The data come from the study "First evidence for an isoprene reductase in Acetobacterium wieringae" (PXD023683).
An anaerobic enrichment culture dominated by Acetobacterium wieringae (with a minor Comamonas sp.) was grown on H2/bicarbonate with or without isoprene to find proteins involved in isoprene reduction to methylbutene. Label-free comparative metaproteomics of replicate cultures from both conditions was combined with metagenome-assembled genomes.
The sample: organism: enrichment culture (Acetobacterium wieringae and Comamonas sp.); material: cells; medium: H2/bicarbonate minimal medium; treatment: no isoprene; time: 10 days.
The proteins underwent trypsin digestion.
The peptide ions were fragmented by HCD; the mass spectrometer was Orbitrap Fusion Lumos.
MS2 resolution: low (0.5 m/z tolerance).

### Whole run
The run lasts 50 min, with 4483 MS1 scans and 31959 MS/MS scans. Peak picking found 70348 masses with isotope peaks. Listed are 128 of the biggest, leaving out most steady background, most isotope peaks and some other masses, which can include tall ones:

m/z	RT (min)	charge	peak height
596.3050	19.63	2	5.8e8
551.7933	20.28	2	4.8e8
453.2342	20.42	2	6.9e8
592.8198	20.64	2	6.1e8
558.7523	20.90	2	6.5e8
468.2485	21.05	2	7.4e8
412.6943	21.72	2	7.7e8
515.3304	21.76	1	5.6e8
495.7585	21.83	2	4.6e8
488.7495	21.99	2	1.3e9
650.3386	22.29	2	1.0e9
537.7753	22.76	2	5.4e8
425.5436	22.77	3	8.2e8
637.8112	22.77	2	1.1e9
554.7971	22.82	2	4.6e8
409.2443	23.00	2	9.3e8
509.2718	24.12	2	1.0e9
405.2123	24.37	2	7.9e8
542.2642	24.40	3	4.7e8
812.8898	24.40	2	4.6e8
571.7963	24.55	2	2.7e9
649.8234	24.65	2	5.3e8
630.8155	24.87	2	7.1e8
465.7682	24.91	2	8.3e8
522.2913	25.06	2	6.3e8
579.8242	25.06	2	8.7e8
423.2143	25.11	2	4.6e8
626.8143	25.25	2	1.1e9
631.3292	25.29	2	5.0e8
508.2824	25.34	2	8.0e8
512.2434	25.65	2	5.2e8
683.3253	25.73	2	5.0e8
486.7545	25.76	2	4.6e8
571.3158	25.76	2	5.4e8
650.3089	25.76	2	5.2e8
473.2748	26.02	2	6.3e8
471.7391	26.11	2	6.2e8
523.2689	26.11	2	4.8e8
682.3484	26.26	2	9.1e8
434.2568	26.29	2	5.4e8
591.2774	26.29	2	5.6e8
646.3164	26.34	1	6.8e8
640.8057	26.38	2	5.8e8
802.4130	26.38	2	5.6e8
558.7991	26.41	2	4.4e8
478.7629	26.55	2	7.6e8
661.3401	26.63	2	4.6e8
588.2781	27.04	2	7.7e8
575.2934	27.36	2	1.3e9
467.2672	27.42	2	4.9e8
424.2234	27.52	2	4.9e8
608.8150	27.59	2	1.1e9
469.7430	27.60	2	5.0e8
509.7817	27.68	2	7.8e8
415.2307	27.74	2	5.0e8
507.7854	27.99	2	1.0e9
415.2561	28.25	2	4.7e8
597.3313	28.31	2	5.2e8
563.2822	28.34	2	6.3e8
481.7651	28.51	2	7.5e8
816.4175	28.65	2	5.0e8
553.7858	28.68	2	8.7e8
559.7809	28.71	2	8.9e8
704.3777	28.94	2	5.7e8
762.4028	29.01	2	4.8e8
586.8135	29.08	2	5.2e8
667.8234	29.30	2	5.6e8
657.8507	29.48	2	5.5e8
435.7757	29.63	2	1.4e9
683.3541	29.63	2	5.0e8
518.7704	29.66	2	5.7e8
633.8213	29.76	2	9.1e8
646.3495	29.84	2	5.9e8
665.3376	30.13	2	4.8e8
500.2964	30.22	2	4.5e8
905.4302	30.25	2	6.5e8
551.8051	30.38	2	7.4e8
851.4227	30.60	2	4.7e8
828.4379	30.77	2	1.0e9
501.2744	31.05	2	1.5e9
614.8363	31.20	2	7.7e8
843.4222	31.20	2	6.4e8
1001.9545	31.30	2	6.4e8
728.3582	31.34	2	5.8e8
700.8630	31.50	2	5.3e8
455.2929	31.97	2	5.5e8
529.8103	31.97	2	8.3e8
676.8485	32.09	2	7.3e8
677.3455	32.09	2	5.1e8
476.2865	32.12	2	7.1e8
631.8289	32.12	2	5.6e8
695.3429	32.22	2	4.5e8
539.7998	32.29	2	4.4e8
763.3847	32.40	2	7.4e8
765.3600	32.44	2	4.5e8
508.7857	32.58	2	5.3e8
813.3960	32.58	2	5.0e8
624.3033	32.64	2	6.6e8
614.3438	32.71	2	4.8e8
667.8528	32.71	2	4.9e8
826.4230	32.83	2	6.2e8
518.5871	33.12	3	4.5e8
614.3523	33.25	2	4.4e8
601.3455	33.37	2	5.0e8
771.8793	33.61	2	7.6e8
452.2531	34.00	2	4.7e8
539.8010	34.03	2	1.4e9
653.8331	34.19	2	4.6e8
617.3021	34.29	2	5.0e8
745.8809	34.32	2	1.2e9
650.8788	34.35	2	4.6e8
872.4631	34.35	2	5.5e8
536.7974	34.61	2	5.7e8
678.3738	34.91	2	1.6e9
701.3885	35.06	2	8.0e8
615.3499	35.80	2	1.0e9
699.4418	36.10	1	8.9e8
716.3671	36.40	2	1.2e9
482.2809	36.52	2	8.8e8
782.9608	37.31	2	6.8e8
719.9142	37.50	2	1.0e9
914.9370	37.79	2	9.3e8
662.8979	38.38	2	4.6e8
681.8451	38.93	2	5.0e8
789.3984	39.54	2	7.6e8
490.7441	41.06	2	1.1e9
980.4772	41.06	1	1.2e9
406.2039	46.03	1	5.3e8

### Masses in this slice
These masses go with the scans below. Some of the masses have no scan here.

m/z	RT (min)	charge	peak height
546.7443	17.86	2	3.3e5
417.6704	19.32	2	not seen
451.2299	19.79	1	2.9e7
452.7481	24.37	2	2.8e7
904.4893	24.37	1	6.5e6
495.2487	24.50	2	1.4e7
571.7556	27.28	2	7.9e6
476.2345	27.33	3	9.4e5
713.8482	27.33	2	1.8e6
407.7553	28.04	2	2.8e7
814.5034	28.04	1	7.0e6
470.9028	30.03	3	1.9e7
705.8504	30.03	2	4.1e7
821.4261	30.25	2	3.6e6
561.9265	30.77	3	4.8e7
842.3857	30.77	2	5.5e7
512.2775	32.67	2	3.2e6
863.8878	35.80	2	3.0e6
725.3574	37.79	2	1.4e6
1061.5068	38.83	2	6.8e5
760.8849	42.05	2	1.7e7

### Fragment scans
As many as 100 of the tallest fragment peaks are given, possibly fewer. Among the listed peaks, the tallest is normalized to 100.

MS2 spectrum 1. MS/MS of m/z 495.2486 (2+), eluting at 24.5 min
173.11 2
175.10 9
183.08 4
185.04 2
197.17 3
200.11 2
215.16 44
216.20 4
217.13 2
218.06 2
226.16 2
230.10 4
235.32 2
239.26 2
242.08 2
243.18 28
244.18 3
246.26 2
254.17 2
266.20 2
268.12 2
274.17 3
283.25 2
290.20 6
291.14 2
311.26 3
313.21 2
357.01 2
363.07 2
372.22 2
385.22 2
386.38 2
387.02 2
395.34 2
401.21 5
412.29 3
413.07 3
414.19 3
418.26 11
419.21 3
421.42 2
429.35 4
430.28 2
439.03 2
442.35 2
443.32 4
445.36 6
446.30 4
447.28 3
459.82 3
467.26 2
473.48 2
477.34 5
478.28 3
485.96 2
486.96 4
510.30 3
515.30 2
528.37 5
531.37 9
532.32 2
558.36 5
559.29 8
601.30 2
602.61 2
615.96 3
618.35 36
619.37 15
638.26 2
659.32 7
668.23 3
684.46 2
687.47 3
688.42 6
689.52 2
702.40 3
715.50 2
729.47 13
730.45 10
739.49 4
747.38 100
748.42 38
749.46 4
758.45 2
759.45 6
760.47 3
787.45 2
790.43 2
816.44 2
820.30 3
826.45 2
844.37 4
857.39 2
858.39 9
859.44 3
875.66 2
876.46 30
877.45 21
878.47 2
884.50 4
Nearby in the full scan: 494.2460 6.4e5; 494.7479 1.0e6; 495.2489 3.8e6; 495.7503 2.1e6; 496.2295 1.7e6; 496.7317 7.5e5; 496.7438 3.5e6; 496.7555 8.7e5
Peptide: LEESLQDR 0.99
Peaks accounted for: y6 (747.38), a2 (215.16), y6 isotope (748.42), y5 (618.35), y7 (876.46), b2 (243.18), y7 isotope (877.45), y5 isotope (619.37), y6-H2O (729.47), y3 (418.26), y1 (175.10), y4 (531.37), y7-H2O (858.39), y2 (290.20), y3-NH3 (401.21), y3 isotope (419.21), y4 isotope (532.32), b3 (372.22)

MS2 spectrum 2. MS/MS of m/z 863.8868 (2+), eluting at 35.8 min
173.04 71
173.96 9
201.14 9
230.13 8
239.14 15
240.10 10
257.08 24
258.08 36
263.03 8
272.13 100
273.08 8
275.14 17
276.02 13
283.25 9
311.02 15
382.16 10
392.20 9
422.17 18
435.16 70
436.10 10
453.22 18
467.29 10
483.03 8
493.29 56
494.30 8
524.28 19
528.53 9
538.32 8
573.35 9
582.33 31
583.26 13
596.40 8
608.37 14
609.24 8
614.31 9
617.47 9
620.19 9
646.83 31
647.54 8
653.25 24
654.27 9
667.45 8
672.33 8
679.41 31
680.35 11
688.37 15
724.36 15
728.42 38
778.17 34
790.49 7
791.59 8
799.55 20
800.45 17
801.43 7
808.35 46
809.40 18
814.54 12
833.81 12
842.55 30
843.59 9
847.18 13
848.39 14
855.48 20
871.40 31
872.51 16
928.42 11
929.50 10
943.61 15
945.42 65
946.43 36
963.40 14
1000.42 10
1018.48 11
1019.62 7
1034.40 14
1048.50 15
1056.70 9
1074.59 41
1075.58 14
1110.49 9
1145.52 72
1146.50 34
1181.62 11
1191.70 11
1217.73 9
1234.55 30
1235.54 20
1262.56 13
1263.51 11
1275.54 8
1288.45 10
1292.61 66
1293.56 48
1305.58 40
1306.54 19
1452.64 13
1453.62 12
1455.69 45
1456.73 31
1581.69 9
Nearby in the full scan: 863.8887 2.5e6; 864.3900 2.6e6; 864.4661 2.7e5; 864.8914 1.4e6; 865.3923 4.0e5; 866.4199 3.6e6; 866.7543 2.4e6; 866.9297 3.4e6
Peptide: (carb)-EVYFAEHEADAFQK 0.90
Peaks accounted for: b2 (272.13), y10 (1145.52), b1 (173.04), b3 (435.16), y11 (1292.61), y8 (945.42), y4 (493.29), y11 isotope (1293.56), y7 (808.35), y12 (1455.69), y9 (1074.59), b11 (1305.58), y12++ (728.42), y8 isotope (946.43), y10 isotope (1146.50), y13++ (778.17), y12 isotope (1456.73), b4 (582.33), y6 (679.41), y11++ (646.83), b10 (1234.55), b5 (653.25), y2-H2O (257.08), b10 isotope (1235.54), b11 isotope (1306.54), y3 (422.17), y7 isotope (809.40), y2 (275.14), b8 (1048.50), y5 (608.37), y9 isotope (1075.58), b4 isotope (583.26), b12 (1452.64), b12 isotope (1453.62), y8-NH3 (928.42), y6 isotope (680.35), b3 isotope (436.10), y10++ (573.35), b5 isotope (654.27), y11-NH3 (1275.54), y4 isotope (494.30), y7-H2O (790.49)

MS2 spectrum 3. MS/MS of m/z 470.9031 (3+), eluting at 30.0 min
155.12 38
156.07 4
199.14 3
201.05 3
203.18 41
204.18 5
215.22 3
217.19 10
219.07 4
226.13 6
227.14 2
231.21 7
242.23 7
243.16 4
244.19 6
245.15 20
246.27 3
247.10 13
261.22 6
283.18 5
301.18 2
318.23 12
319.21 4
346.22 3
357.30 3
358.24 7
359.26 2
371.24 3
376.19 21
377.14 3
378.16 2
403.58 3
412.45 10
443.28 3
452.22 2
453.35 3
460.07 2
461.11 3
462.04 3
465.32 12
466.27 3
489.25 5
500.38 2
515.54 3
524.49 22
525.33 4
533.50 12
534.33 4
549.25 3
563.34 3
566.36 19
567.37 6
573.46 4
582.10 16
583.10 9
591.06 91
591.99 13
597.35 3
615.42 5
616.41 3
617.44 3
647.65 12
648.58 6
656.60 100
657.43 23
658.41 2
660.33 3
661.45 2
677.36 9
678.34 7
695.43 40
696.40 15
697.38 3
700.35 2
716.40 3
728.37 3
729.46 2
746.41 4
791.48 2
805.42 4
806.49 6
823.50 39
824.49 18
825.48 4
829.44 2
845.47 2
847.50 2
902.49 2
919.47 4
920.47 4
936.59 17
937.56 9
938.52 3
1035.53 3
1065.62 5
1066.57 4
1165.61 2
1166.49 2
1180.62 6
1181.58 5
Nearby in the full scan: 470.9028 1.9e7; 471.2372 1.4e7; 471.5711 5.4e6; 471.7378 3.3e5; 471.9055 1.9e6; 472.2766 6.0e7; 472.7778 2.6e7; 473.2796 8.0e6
Peptide: VMDELKETFGNK 0.99
Peaks accounted for: y11++ (656.60), y10++ (591.06), a2 (203.18), y6 (695.43), y7 (823.50), y9-H2O++ (524.49), y5 (566.36), y7 isotope (824.49), y8 (936.59), y10-H2O++ (582.10), y6 isotope (696.40), y9++ (533.50), y4 (465.32), y3 (318.23), y7++ (412.45), y8 isotope (937.56), y6-H2O (677.36), b2 (231.21), y2 (261.22), y10 (1180.62), y2-NH3 (244.19), y5 isotope (567.37), y9 (1065.62), y10 isotope (1181.58), y9 isotope (1066.57), y4 isotope (466.27), b6 (716.40), b3 (346.22), b7 (845.47), y3-NH3 (301.18)

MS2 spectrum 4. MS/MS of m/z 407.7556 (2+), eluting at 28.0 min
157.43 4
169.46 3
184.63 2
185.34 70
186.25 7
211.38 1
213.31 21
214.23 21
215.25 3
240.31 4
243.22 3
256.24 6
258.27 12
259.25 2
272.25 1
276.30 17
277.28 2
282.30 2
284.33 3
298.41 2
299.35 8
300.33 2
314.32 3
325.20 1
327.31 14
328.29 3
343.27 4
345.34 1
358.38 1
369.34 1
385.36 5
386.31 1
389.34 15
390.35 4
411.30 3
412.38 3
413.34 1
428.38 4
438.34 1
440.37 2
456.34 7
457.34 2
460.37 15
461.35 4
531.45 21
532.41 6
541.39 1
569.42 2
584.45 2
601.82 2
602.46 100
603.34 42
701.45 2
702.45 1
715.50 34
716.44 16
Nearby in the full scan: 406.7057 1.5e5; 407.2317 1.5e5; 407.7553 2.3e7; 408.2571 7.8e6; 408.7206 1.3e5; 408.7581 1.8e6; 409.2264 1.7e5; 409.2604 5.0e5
Peptide: VLAAALEK 0.99
Peaks accounted for: y6 (602.46), a2 (185.34), y6 isotope (603.34), y7 (715.50), b2 (213.31), y5 (531.45), y2 (276.30), y7 isotope (716.44), y3 (389.34), y4 (460.37), a4 (327.31), y2-H2O (258.27), y5 isotope (532.41), a3 (256.24), y4 isotope (461.35), y3 isotope (390.35), b3 (284.33)

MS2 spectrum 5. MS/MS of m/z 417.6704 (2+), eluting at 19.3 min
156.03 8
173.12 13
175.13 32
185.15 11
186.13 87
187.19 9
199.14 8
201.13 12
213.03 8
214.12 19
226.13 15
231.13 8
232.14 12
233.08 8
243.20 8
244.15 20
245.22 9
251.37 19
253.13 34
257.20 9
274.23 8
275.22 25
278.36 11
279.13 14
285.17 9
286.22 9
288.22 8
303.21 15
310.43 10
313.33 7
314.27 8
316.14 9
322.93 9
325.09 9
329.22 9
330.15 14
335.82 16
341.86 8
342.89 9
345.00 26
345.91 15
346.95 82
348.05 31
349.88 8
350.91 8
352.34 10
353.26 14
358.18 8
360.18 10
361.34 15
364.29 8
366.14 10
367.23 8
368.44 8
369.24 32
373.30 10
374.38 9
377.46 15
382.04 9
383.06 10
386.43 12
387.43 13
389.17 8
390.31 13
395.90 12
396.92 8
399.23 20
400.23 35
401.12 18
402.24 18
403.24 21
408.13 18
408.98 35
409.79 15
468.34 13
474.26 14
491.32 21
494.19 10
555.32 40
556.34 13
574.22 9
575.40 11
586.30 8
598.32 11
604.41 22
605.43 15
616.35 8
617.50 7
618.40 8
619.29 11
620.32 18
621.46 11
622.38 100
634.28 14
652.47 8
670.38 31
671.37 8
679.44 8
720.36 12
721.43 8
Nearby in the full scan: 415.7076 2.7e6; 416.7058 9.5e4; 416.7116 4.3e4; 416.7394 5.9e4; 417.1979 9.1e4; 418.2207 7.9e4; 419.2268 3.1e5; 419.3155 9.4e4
Peptide: GGDDGGGSGR 0.75
Peaks accounted for: prec-H2O++ (408.98), y1 (175.13), b4 (345.00), b5 (402.24), y2 (232.14), y8 (720.36), y4-H2O (358.18)

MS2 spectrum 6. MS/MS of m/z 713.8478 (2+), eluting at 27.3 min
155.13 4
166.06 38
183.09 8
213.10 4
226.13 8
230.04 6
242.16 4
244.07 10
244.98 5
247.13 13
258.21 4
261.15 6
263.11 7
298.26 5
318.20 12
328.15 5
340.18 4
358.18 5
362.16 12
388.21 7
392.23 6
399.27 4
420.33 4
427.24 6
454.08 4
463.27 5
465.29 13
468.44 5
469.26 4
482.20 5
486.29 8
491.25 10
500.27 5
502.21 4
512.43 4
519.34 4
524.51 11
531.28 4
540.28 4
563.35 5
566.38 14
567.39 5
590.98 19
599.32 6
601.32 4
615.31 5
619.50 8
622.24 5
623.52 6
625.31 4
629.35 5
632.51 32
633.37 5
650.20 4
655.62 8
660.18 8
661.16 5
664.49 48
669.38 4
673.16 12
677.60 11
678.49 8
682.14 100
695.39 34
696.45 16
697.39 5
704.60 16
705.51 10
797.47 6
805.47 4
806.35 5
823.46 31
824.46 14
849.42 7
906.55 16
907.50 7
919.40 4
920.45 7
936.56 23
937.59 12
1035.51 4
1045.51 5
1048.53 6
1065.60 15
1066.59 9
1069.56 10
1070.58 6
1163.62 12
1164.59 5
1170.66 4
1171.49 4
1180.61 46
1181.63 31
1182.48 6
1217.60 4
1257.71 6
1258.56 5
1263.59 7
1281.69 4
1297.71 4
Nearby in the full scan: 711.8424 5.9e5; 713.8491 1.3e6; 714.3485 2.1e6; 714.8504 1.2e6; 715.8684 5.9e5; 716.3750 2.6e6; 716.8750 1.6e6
Compared with scan 3, the neutral mass is about 15.99 Da heavier. Shared peaks include scan 3's y4, y5, y6, y7, y8, y9, y10 and y10++. Moved by the same mass, divided by the ion's charge: scan 3's b2 to 247.13, b3 to 362.16, y11++ to 664.49.
Peptide: VM(ox)DELKETFGNK 0.99
Peaks accounted for: y11++ (664.49), y10 (1180.61), y6 (695.39), y10 isotope (1181.63), y7 (823.46), y8 (936.56), y10++ (590.98), y6 isotope (696.45), y9 (1065.60), y7 isotope (824.46), y5 (566.38), b2 (247.13), y4 (465.29), y8 isotope (937.59), b3 (362.16), y10-NH3 (1163.62), y3 (318.20), y9-H2O++ (524.51), b4 (491.25), y2-NH3 (244.07), y9 isotope (1066.59), b11-NH3 (1263.59), y2 (261.15), y9-NH3 (1048.53), y5 isotope (567.39), a4 (463.27), y10-NH3 isotope (1164.59), y7-H2O (805.47)

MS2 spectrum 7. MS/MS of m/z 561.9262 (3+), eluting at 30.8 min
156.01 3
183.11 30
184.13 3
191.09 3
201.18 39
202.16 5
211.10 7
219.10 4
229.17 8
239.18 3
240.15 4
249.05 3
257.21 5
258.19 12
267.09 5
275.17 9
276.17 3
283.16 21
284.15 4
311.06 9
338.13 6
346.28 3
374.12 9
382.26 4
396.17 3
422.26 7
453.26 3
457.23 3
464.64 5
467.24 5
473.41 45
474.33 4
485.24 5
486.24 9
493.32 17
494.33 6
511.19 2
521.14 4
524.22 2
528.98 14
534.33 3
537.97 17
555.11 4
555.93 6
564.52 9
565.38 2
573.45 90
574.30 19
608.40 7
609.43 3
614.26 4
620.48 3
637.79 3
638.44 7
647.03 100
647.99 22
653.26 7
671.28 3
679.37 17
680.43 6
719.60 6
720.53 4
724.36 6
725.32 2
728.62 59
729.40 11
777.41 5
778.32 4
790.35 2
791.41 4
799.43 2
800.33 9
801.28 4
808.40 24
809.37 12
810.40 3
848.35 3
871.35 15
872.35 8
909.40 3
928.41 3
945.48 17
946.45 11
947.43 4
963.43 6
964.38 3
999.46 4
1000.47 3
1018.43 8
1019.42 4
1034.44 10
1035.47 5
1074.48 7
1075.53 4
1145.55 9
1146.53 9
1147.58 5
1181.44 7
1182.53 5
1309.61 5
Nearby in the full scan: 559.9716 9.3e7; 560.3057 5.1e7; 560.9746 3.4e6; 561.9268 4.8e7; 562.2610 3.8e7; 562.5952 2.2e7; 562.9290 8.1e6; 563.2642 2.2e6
Relative to scan 2, the neutral mass is about 43.00 Da lighter. The peaks in common include scan 2's y6, y7, y8, y9, y10, y10++, y11++ and y12++. Moved by the same mass: that scan's b2 to 229.17.
Peptide: EVYFAEHEADAFQK 0.99
Peaks accounted for: y11++ (647.03), y10++ (573.45), y12++ (728.62), y8++ (473.41), a2 (201.18), y7 (808.40), y6 (679.37), y8 (945.48), y4 (493.32), y9++ (537.97), y9-H2O++ (528.98), y7 isotope (809.37), y2-NH3 (258.19), y8 isotope (946.45), b3-H2O (374.12), y2 (275.17), y10-H2O++ (564.52), y10 (1145.55), y12+++ (486.24), b2 (229.17), y5 (608.40), b2-H2O (211.10), y3 (422.26), y9 (1074.48), y6 isotope (680.43), y4 isotope (494.33), y2-H2O (257.21), y9 isotope (1075.53), y5 isotope (609.43)

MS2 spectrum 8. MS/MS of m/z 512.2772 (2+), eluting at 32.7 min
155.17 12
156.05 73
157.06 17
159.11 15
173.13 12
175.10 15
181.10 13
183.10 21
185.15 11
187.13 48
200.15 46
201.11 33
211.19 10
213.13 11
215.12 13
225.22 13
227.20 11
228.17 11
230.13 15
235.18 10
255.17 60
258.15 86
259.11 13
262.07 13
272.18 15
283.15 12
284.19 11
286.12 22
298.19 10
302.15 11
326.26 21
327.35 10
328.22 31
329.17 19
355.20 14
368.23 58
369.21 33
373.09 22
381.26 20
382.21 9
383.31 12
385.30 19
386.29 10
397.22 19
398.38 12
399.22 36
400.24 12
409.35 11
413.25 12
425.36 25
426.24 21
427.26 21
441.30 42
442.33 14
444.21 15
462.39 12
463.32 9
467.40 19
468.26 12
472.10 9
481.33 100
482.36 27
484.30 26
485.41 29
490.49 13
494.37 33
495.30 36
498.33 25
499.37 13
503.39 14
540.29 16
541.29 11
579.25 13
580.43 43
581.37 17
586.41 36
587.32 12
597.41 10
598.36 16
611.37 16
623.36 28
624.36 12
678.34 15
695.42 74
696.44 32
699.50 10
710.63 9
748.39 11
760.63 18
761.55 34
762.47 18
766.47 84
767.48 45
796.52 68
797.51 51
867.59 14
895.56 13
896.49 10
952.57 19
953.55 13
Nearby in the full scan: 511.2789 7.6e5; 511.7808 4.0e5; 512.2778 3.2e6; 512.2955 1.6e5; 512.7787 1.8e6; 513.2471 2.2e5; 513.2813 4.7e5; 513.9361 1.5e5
Peptide: AGEADVLLVH 0.99
Peaks accounted for: y4 (481.33), b3 (258.15), y7 (766.47), y6 (695.42), y1 (156.05), y2 (255.17), y3 (368.23), y7 isotope (767.48), y5 (580.43), y6 isotope (696.44), y4 isotope (482.36), y9 (952.57), b4 (329.17), y5 isotope (581.37), a3 (230.13), b5 (444.21), prec-H2O++ (503.39), y8 (895.56), y9 isotope (953.55)

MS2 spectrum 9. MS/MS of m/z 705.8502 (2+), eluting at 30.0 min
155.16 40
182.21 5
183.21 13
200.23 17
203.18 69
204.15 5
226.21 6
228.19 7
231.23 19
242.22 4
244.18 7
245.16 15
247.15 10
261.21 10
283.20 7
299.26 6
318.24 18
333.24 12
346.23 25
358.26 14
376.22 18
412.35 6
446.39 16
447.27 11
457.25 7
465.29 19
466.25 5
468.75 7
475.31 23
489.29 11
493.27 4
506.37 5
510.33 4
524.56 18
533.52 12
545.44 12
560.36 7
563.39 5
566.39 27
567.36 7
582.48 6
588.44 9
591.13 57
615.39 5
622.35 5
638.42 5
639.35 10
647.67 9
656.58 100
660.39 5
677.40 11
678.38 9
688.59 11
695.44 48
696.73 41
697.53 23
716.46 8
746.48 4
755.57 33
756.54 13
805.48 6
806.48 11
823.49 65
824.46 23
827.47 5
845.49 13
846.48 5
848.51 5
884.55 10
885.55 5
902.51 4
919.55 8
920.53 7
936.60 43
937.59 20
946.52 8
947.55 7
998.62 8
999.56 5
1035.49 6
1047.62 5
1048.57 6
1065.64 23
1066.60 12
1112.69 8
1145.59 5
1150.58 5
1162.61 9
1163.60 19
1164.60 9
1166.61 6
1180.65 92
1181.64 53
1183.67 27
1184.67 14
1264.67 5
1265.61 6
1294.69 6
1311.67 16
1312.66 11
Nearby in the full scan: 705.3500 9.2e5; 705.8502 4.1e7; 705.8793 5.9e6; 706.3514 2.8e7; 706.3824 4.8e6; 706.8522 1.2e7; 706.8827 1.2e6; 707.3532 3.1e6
Same neutral mass as scan 3, in a different charge state and at about the same time. The peaks in common include scan 3's y7, y7++, y8, y9, y9++, y10, y10++ and y11++.
Peptide: VMDELKETFGNK 0.99
Peaks accounted for: y11++ (656.58), y10 (1180.65), a2 (203.18), y7 (823.49), y10++ (591.13), y10 isotope (1181.64), y6 (695.44), y8 (936.60), prec-H2O++ (696.73), y5 (566.39), b3 (346.23), y7 isotope (824.46), b4 (475.31), y9 (1065.64), y8 isotope (937.59), b2 (231.23), y10-NH3 (1163.60), y4 (465.29), y3 or a3 (318.24), y11 (1311.67), b7 (845.49), y9 isotope (1066.60), y9++ (533.52), y6-H2O (677.40), y11 isotope (1312.66), y7-NH3 (806.48), y2 (261.21), y10-H2O (1162.61), b5 (588.44), y10-NH3 isotope (1164.60), b8 (946.52), b6 (716.46), y8-NH3 (919.55), y5 isotope (567.36), a5 (560.36), y2-NH3 (244.18), b4-H2O (457.25), y7++ (412.35), y9-NH3 (1048.57), y11-NH3 (1294.69), y7-H2O (805.48), y9-H2O (1047.62), y4 isotope (466.25), b11 (1264.67), b10 (1150.58), b7-H2O (827.47), b7 isotope (846.48)

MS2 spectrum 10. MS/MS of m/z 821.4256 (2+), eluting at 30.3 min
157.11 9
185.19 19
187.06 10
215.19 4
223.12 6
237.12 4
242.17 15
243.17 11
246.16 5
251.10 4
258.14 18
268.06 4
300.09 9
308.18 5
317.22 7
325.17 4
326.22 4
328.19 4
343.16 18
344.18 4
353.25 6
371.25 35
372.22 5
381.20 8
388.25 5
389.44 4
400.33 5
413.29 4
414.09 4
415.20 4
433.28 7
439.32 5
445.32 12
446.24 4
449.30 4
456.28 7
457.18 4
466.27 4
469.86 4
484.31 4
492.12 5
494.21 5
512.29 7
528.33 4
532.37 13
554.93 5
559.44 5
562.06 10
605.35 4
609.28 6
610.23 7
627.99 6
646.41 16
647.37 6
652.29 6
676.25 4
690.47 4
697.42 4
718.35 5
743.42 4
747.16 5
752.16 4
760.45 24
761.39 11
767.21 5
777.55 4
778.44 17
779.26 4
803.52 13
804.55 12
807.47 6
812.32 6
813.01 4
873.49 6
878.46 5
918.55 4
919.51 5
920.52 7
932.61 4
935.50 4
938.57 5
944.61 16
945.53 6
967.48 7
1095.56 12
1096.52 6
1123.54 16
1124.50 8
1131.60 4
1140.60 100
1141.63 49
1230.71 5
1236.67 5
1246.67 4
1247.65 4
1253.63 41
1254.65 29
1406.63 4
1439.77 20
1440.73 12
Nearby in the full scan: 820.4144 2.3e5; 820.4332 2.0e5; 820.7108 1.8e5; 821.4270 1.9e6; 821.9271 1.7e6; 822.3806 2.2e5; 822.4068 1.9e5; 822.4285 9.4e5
Peptide: no confident match

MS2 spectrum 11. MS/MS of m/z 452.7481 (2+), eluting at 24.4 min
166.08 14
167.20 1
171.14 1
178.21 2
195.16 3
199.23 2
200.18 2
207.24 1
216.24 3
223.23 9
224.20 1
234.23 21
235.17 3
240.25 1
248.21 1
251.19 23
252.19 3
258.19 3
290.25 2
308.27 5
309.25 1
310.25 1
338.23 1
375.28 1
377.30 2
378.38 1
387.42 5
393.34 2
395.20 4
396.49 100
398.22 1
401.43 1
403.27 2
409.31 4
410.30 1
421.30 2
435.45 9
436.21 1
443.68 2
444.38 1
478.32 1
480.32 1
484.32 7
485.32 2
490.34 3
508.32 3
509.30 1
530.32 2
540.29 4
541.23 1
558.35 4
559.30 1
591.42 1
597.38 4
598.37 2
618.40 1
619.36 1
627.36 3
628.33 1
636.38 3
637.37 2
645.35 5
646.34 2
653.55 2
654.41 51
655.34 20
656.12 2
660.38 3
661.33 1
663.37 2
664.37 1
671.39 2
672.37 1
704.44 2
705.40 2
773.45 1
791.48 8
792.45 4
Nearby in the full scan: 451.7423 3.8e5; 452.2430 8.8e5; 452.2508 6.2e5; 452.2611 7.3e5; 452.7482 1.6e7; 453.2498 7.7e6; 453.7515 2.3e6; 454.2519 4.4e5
Peptide: IHGLSYSK 0.99
Peaks accounted for: y7++ (396.49), y6 (654.41), b2 (251.19), y2 (234.23), y6 isotope (655.34), a2 (223.23), y7 (791.48), y4 (484.32), b3 (308.27), y7 isotope (792.45), y5 (597.38), y6-H2O (636.38), y2-H2O (216.24), b5 (508.32), b5-H2O (490.34), b4 (421.30), a4 (393.34), b6-H2O (653.55), y4 isotope (485.32), y5 isotope (598.37), b5 isotope (509.30)

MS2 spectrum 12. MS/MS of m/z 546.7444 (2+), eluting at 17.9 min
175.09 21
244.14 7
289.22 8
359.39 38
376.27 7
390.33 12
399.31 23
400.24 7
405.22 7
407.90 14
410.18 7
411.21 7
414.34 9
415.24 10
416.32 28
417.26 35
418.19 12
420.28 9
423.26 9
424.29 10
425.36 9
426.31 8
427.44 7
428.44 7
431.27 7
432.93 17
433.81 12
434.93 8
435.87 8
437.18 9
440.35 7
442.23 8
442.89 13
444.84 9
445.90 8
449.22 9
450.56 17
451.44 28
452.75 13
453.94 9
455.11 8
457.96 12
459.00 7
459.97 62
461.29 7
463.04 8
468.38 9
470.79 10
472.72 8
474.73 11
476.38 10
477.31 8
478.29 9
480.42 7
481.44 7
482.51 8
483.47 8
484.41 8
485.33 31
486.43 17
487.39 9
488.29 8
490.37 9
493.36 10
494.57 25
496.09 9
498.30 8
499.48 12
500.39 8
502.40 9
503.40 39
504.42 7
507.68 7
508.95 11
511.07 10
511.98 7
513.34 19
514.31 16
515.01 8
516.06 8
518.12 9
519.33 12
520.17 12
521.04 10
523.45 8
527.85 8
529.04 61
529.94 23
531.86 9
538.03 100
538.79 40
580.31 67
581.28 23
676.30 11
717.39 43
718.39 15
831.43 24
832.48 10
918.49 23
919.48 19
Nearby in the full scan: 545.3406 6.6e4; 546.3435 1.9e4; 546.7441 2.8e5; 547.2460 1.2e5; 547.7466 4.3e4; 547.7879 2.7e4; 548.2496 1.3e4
Peptide: SSSNHYQNR 0.99
Peaks accounted for: prec-H2O++ (538.03), y4 (580.31), y7++ or b8++ (459.97), y5 (717.39), y8++ (503.40), y5++ (359.39), y3 (417.26), y6++ (416.32), y6 (831.43), y7 (918.49), y4 isotope (581.28), b2 or y1 (175.09), b5 (513.34), y5 isotope (718.39), y3 isotope (418.19), b6 (676.30), y6 isotope (832.48), y2 (289.22), b4 (376.27), b3-H2O (244.14)

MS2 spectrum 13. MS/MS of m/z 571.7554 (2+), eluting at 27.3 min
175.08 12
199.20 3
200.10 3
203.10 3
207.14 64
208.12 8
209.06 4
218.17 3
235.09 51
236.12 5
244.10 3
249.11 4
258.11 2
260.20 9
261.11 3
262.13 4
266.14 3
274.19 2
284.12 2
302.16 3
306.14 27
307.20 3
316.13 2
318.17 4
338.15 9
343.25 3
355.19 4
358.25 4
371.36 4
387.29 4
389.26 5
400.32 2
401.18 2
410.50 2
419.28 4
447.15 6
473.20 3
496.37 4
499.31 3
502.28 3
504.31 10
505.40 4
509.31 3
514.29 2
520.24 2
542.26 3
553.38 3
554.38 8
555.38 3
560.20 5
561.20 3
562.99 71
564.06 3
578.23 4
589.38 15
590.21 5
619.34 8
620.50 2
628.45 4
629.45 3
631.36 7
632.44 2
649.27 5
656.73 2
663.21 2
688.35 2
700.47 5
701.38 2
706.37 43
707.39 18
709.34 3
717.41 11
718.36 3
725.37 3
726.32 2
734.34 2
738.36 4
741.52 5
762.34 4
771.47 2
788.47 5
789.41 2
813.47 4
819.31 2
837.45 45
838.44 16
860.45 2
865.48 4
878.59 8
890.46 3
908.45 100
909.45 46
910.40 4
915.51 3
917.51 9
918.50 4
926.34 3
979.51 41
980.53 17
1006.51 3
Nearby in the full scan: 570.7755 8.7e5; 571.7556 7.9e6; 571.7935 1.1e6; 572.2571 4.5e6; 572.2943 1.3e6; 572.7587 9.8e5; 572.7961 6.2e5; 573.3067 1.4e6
Peptide: YAAMSDDELK 0.99
Peaks accounted for: y8 (908.45), prec-H2O++ (562.99), a2 (207.14), b2 (235.09), y8 isotope (909.45), y7 (837.45), y6 (706.37), y9 (979.51), b3 (306.14), y6 isotope (707.39), y9 isotope (980.53), y7 isotope (838.44), y4 (504.31), y2 (260.20), y5 (619.34), y3 (389.26), y4 isotope (505.40), y8-H2O (890.46), y6-H2O (688.35), y5 isotope (620.50)

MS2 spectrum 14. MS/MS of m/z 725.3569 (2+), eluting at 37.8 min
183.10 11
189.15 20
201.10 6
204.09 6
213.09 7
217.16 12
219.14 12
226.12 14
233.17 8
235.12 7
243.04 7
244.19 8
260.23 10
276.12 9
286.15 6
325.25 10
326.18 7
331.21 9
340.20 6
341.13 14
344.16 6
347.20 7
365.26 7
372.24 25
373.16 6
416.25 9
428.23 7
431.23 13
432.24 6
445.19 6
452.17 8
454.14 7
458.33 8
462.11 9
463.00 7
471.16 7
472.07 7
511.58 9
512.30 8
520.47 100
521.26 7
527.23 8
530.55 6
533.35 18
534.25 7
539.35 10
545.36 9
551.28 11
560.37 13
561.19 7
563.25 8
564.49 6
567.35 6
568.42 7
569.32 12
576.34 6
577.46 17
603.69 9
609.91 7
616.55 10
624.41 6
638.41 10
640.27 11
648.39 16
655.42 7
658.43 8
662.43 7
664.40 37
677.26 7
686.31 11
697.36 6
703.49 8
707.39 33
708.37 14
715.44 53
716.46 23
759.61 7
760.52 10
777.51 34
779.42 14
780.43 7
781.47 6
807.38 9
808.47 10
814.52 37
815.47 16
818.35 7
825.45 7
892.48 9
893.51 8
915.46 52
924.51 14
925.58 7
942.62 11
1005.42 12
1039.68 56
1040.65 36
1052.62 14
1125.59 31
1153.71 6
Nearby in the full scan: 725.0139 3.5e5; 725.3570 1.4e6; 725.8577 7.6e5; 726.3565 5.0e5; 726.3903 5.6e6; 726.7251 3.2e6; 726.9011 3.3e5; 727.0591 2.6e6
Peptide: unassigned

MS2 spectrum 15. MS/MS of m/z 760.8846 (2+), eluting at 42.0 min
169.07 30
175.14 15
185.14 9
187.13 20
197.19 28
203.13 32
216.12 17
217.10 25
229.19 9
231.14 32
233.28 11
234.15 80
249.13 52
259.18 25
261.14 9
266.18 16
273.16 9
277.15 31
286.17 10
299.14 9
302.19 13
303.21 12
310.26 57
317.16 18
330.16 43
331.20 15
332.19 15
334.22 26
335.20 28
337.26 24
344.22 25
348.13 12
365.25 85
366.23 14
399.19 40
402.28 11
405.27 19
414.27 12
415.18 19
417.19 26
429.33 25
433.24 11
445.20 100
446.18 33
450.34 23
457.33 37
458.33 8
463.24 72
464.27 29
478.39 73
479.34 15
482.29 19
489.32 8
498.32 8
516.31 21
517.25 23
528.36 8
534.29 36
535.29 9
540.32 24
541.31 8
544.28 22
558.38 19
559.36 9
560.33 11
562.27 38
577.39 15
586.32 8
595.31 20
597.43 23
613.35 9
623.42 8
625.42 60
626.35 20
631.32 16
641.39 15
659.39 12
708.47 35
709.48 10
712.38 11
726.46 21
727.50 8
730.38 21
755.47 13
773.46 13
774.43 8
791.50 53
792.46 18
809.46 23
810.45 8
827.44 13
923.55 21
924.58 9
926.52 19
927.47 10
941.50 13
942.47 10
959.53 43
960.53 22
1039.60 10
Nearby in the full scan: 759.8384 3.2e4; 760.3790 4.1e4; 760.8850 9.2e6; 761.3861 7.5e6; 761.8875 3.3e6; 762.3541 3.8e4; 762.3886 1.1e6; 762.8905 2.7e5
Peptide: EFADVPAPVLFTTN 0.99
Peaks accounted for: b4-H2O (445.20), y2 (234.15), b4 (463.24), y7 (791.50), a2 (249.13), y9 (959.53), b3-H2O (330.16), b5 (562.27), a5 (534.29), b4-H2O isotope (446.18), b2 (277.15), y3 (335.20), b2-H2O (259.18), y2-NH3 (217.10), b8-H2O (809.46), b5-H2O (544.28), y9 isotope (960.53), b7 (730.38), y5 (595.31), b9 (926.52), y4 (482.29), y7 isotope (792.46), y3-H2O (317.16), y2-H2O (216.12), a6 (631.32), b6-H2O (641.39), b8 (827.44), y9-H2O (941.50), y7-H2O (773.46), b6 (659.39), b3 (348.13), b7-H2O (712.38), b10 (1039.60), b9 isotope (927.47), b8-H2O isotope (810.45)

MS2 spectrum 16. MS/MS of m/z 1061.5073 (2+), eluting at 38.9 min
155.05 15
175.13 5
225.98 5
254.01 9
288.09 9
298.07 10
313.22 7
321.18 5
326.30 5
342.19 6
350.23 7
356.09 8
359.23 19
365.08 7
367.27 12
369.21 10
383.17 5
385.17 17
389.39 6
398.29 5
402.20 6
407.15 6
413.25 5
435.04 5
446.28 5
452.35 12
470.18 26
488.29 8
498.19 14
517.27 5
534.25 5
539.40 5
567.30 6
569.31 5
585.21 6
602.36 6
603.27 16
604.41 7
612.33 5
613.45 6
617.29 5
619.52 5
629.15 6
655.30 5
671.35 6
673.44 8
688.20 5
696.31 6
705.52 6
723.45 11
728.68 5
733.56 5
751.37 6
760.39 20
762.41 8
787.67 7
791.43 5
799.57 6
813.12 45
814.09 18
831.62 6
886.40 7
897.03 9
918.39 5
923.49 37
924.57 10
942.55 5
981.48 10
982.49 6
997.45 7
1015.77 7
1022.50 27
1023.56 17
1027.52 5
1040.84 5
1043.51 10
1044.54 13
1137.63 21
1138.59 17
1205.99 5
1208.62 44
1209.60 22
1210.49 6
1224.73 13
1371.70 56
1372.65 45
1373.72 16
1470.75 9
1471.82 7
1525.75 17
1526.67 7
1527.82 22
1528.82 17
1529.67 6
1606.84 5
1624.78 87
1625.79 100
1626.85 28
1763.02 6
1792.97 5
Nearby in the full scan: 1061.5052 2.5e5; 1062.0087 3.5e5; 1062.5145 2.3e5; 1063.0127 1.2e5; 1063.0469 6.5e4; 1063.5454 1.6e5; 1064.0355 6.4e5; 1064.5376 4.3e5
Peptide: DDGPLPGVYADVYSAQDALR 0.99
Peaks accounted for: y15 isotope (1625.79), y15 (1624.78), y12 (1371.70), y15++ (813.12), y12 isotope (1372.65), y11 (1208.62), y8 (923.49), y9 (1022.50), a5 (470.18), y11 isotope (1209.60), y14 (1527.82), y10 (1137.63), y7 (760.39), y3 (359.23), y14 isotope (1528.82), y10 isotope (1138.59), b4 (385.17), y9 isotope (1023.56), b5 (498.19), b4-H2O (367.27), a8 (723.45), y8 isotope (924.57), b3 (288.09), y13 (1470.75), y6 (673.44), y13 isotope (1471.82), a9 (886.40), a6 (567.30), y3-NH3 (342.19), b8 (751.37), y5 (602.36), y10++ (569.31), y6-H2O (655.30), y1 (175.13), y15-H2O (1606.84)

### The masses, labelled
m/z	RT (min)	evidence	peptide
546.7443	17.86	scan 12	SSSNHYQNR
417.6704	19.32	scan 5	GGDDGGGSGR (uncertain)
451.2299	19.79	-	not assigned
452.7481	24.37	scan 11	IHGLSYSK
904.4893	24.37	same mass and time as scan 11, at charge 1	IHGLSYSK
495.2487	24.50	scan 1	LEESLQDR
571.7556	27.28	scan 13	YAAMSDDELK
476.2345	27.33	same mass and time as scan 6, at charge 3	VM(ox)DELKETFGNK
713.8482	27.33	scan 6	VM(ox)DELKETFGNK
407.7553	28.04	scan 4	VLAAALEK
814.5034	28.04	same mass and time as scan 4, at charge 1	VLAAALEK
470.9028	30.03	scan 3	VMDELKETFGNK
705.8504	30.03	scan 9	VMDELKETFGNK
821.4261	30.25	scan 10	not assigned
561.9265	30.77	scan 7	EVYFAEHEADAFQK
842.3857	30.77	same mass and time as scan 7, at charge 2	EVYFAEHEADAFQK
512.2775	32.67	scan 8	AGEADVLLVH
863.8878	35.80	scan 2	(carb)-EVYFAEHEADAFQK
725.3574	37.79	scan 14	not assigned
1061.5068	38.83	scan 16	DDGPLPGVYADVYSAQDALR
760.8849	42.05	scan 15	EFADVPAPVLFTTN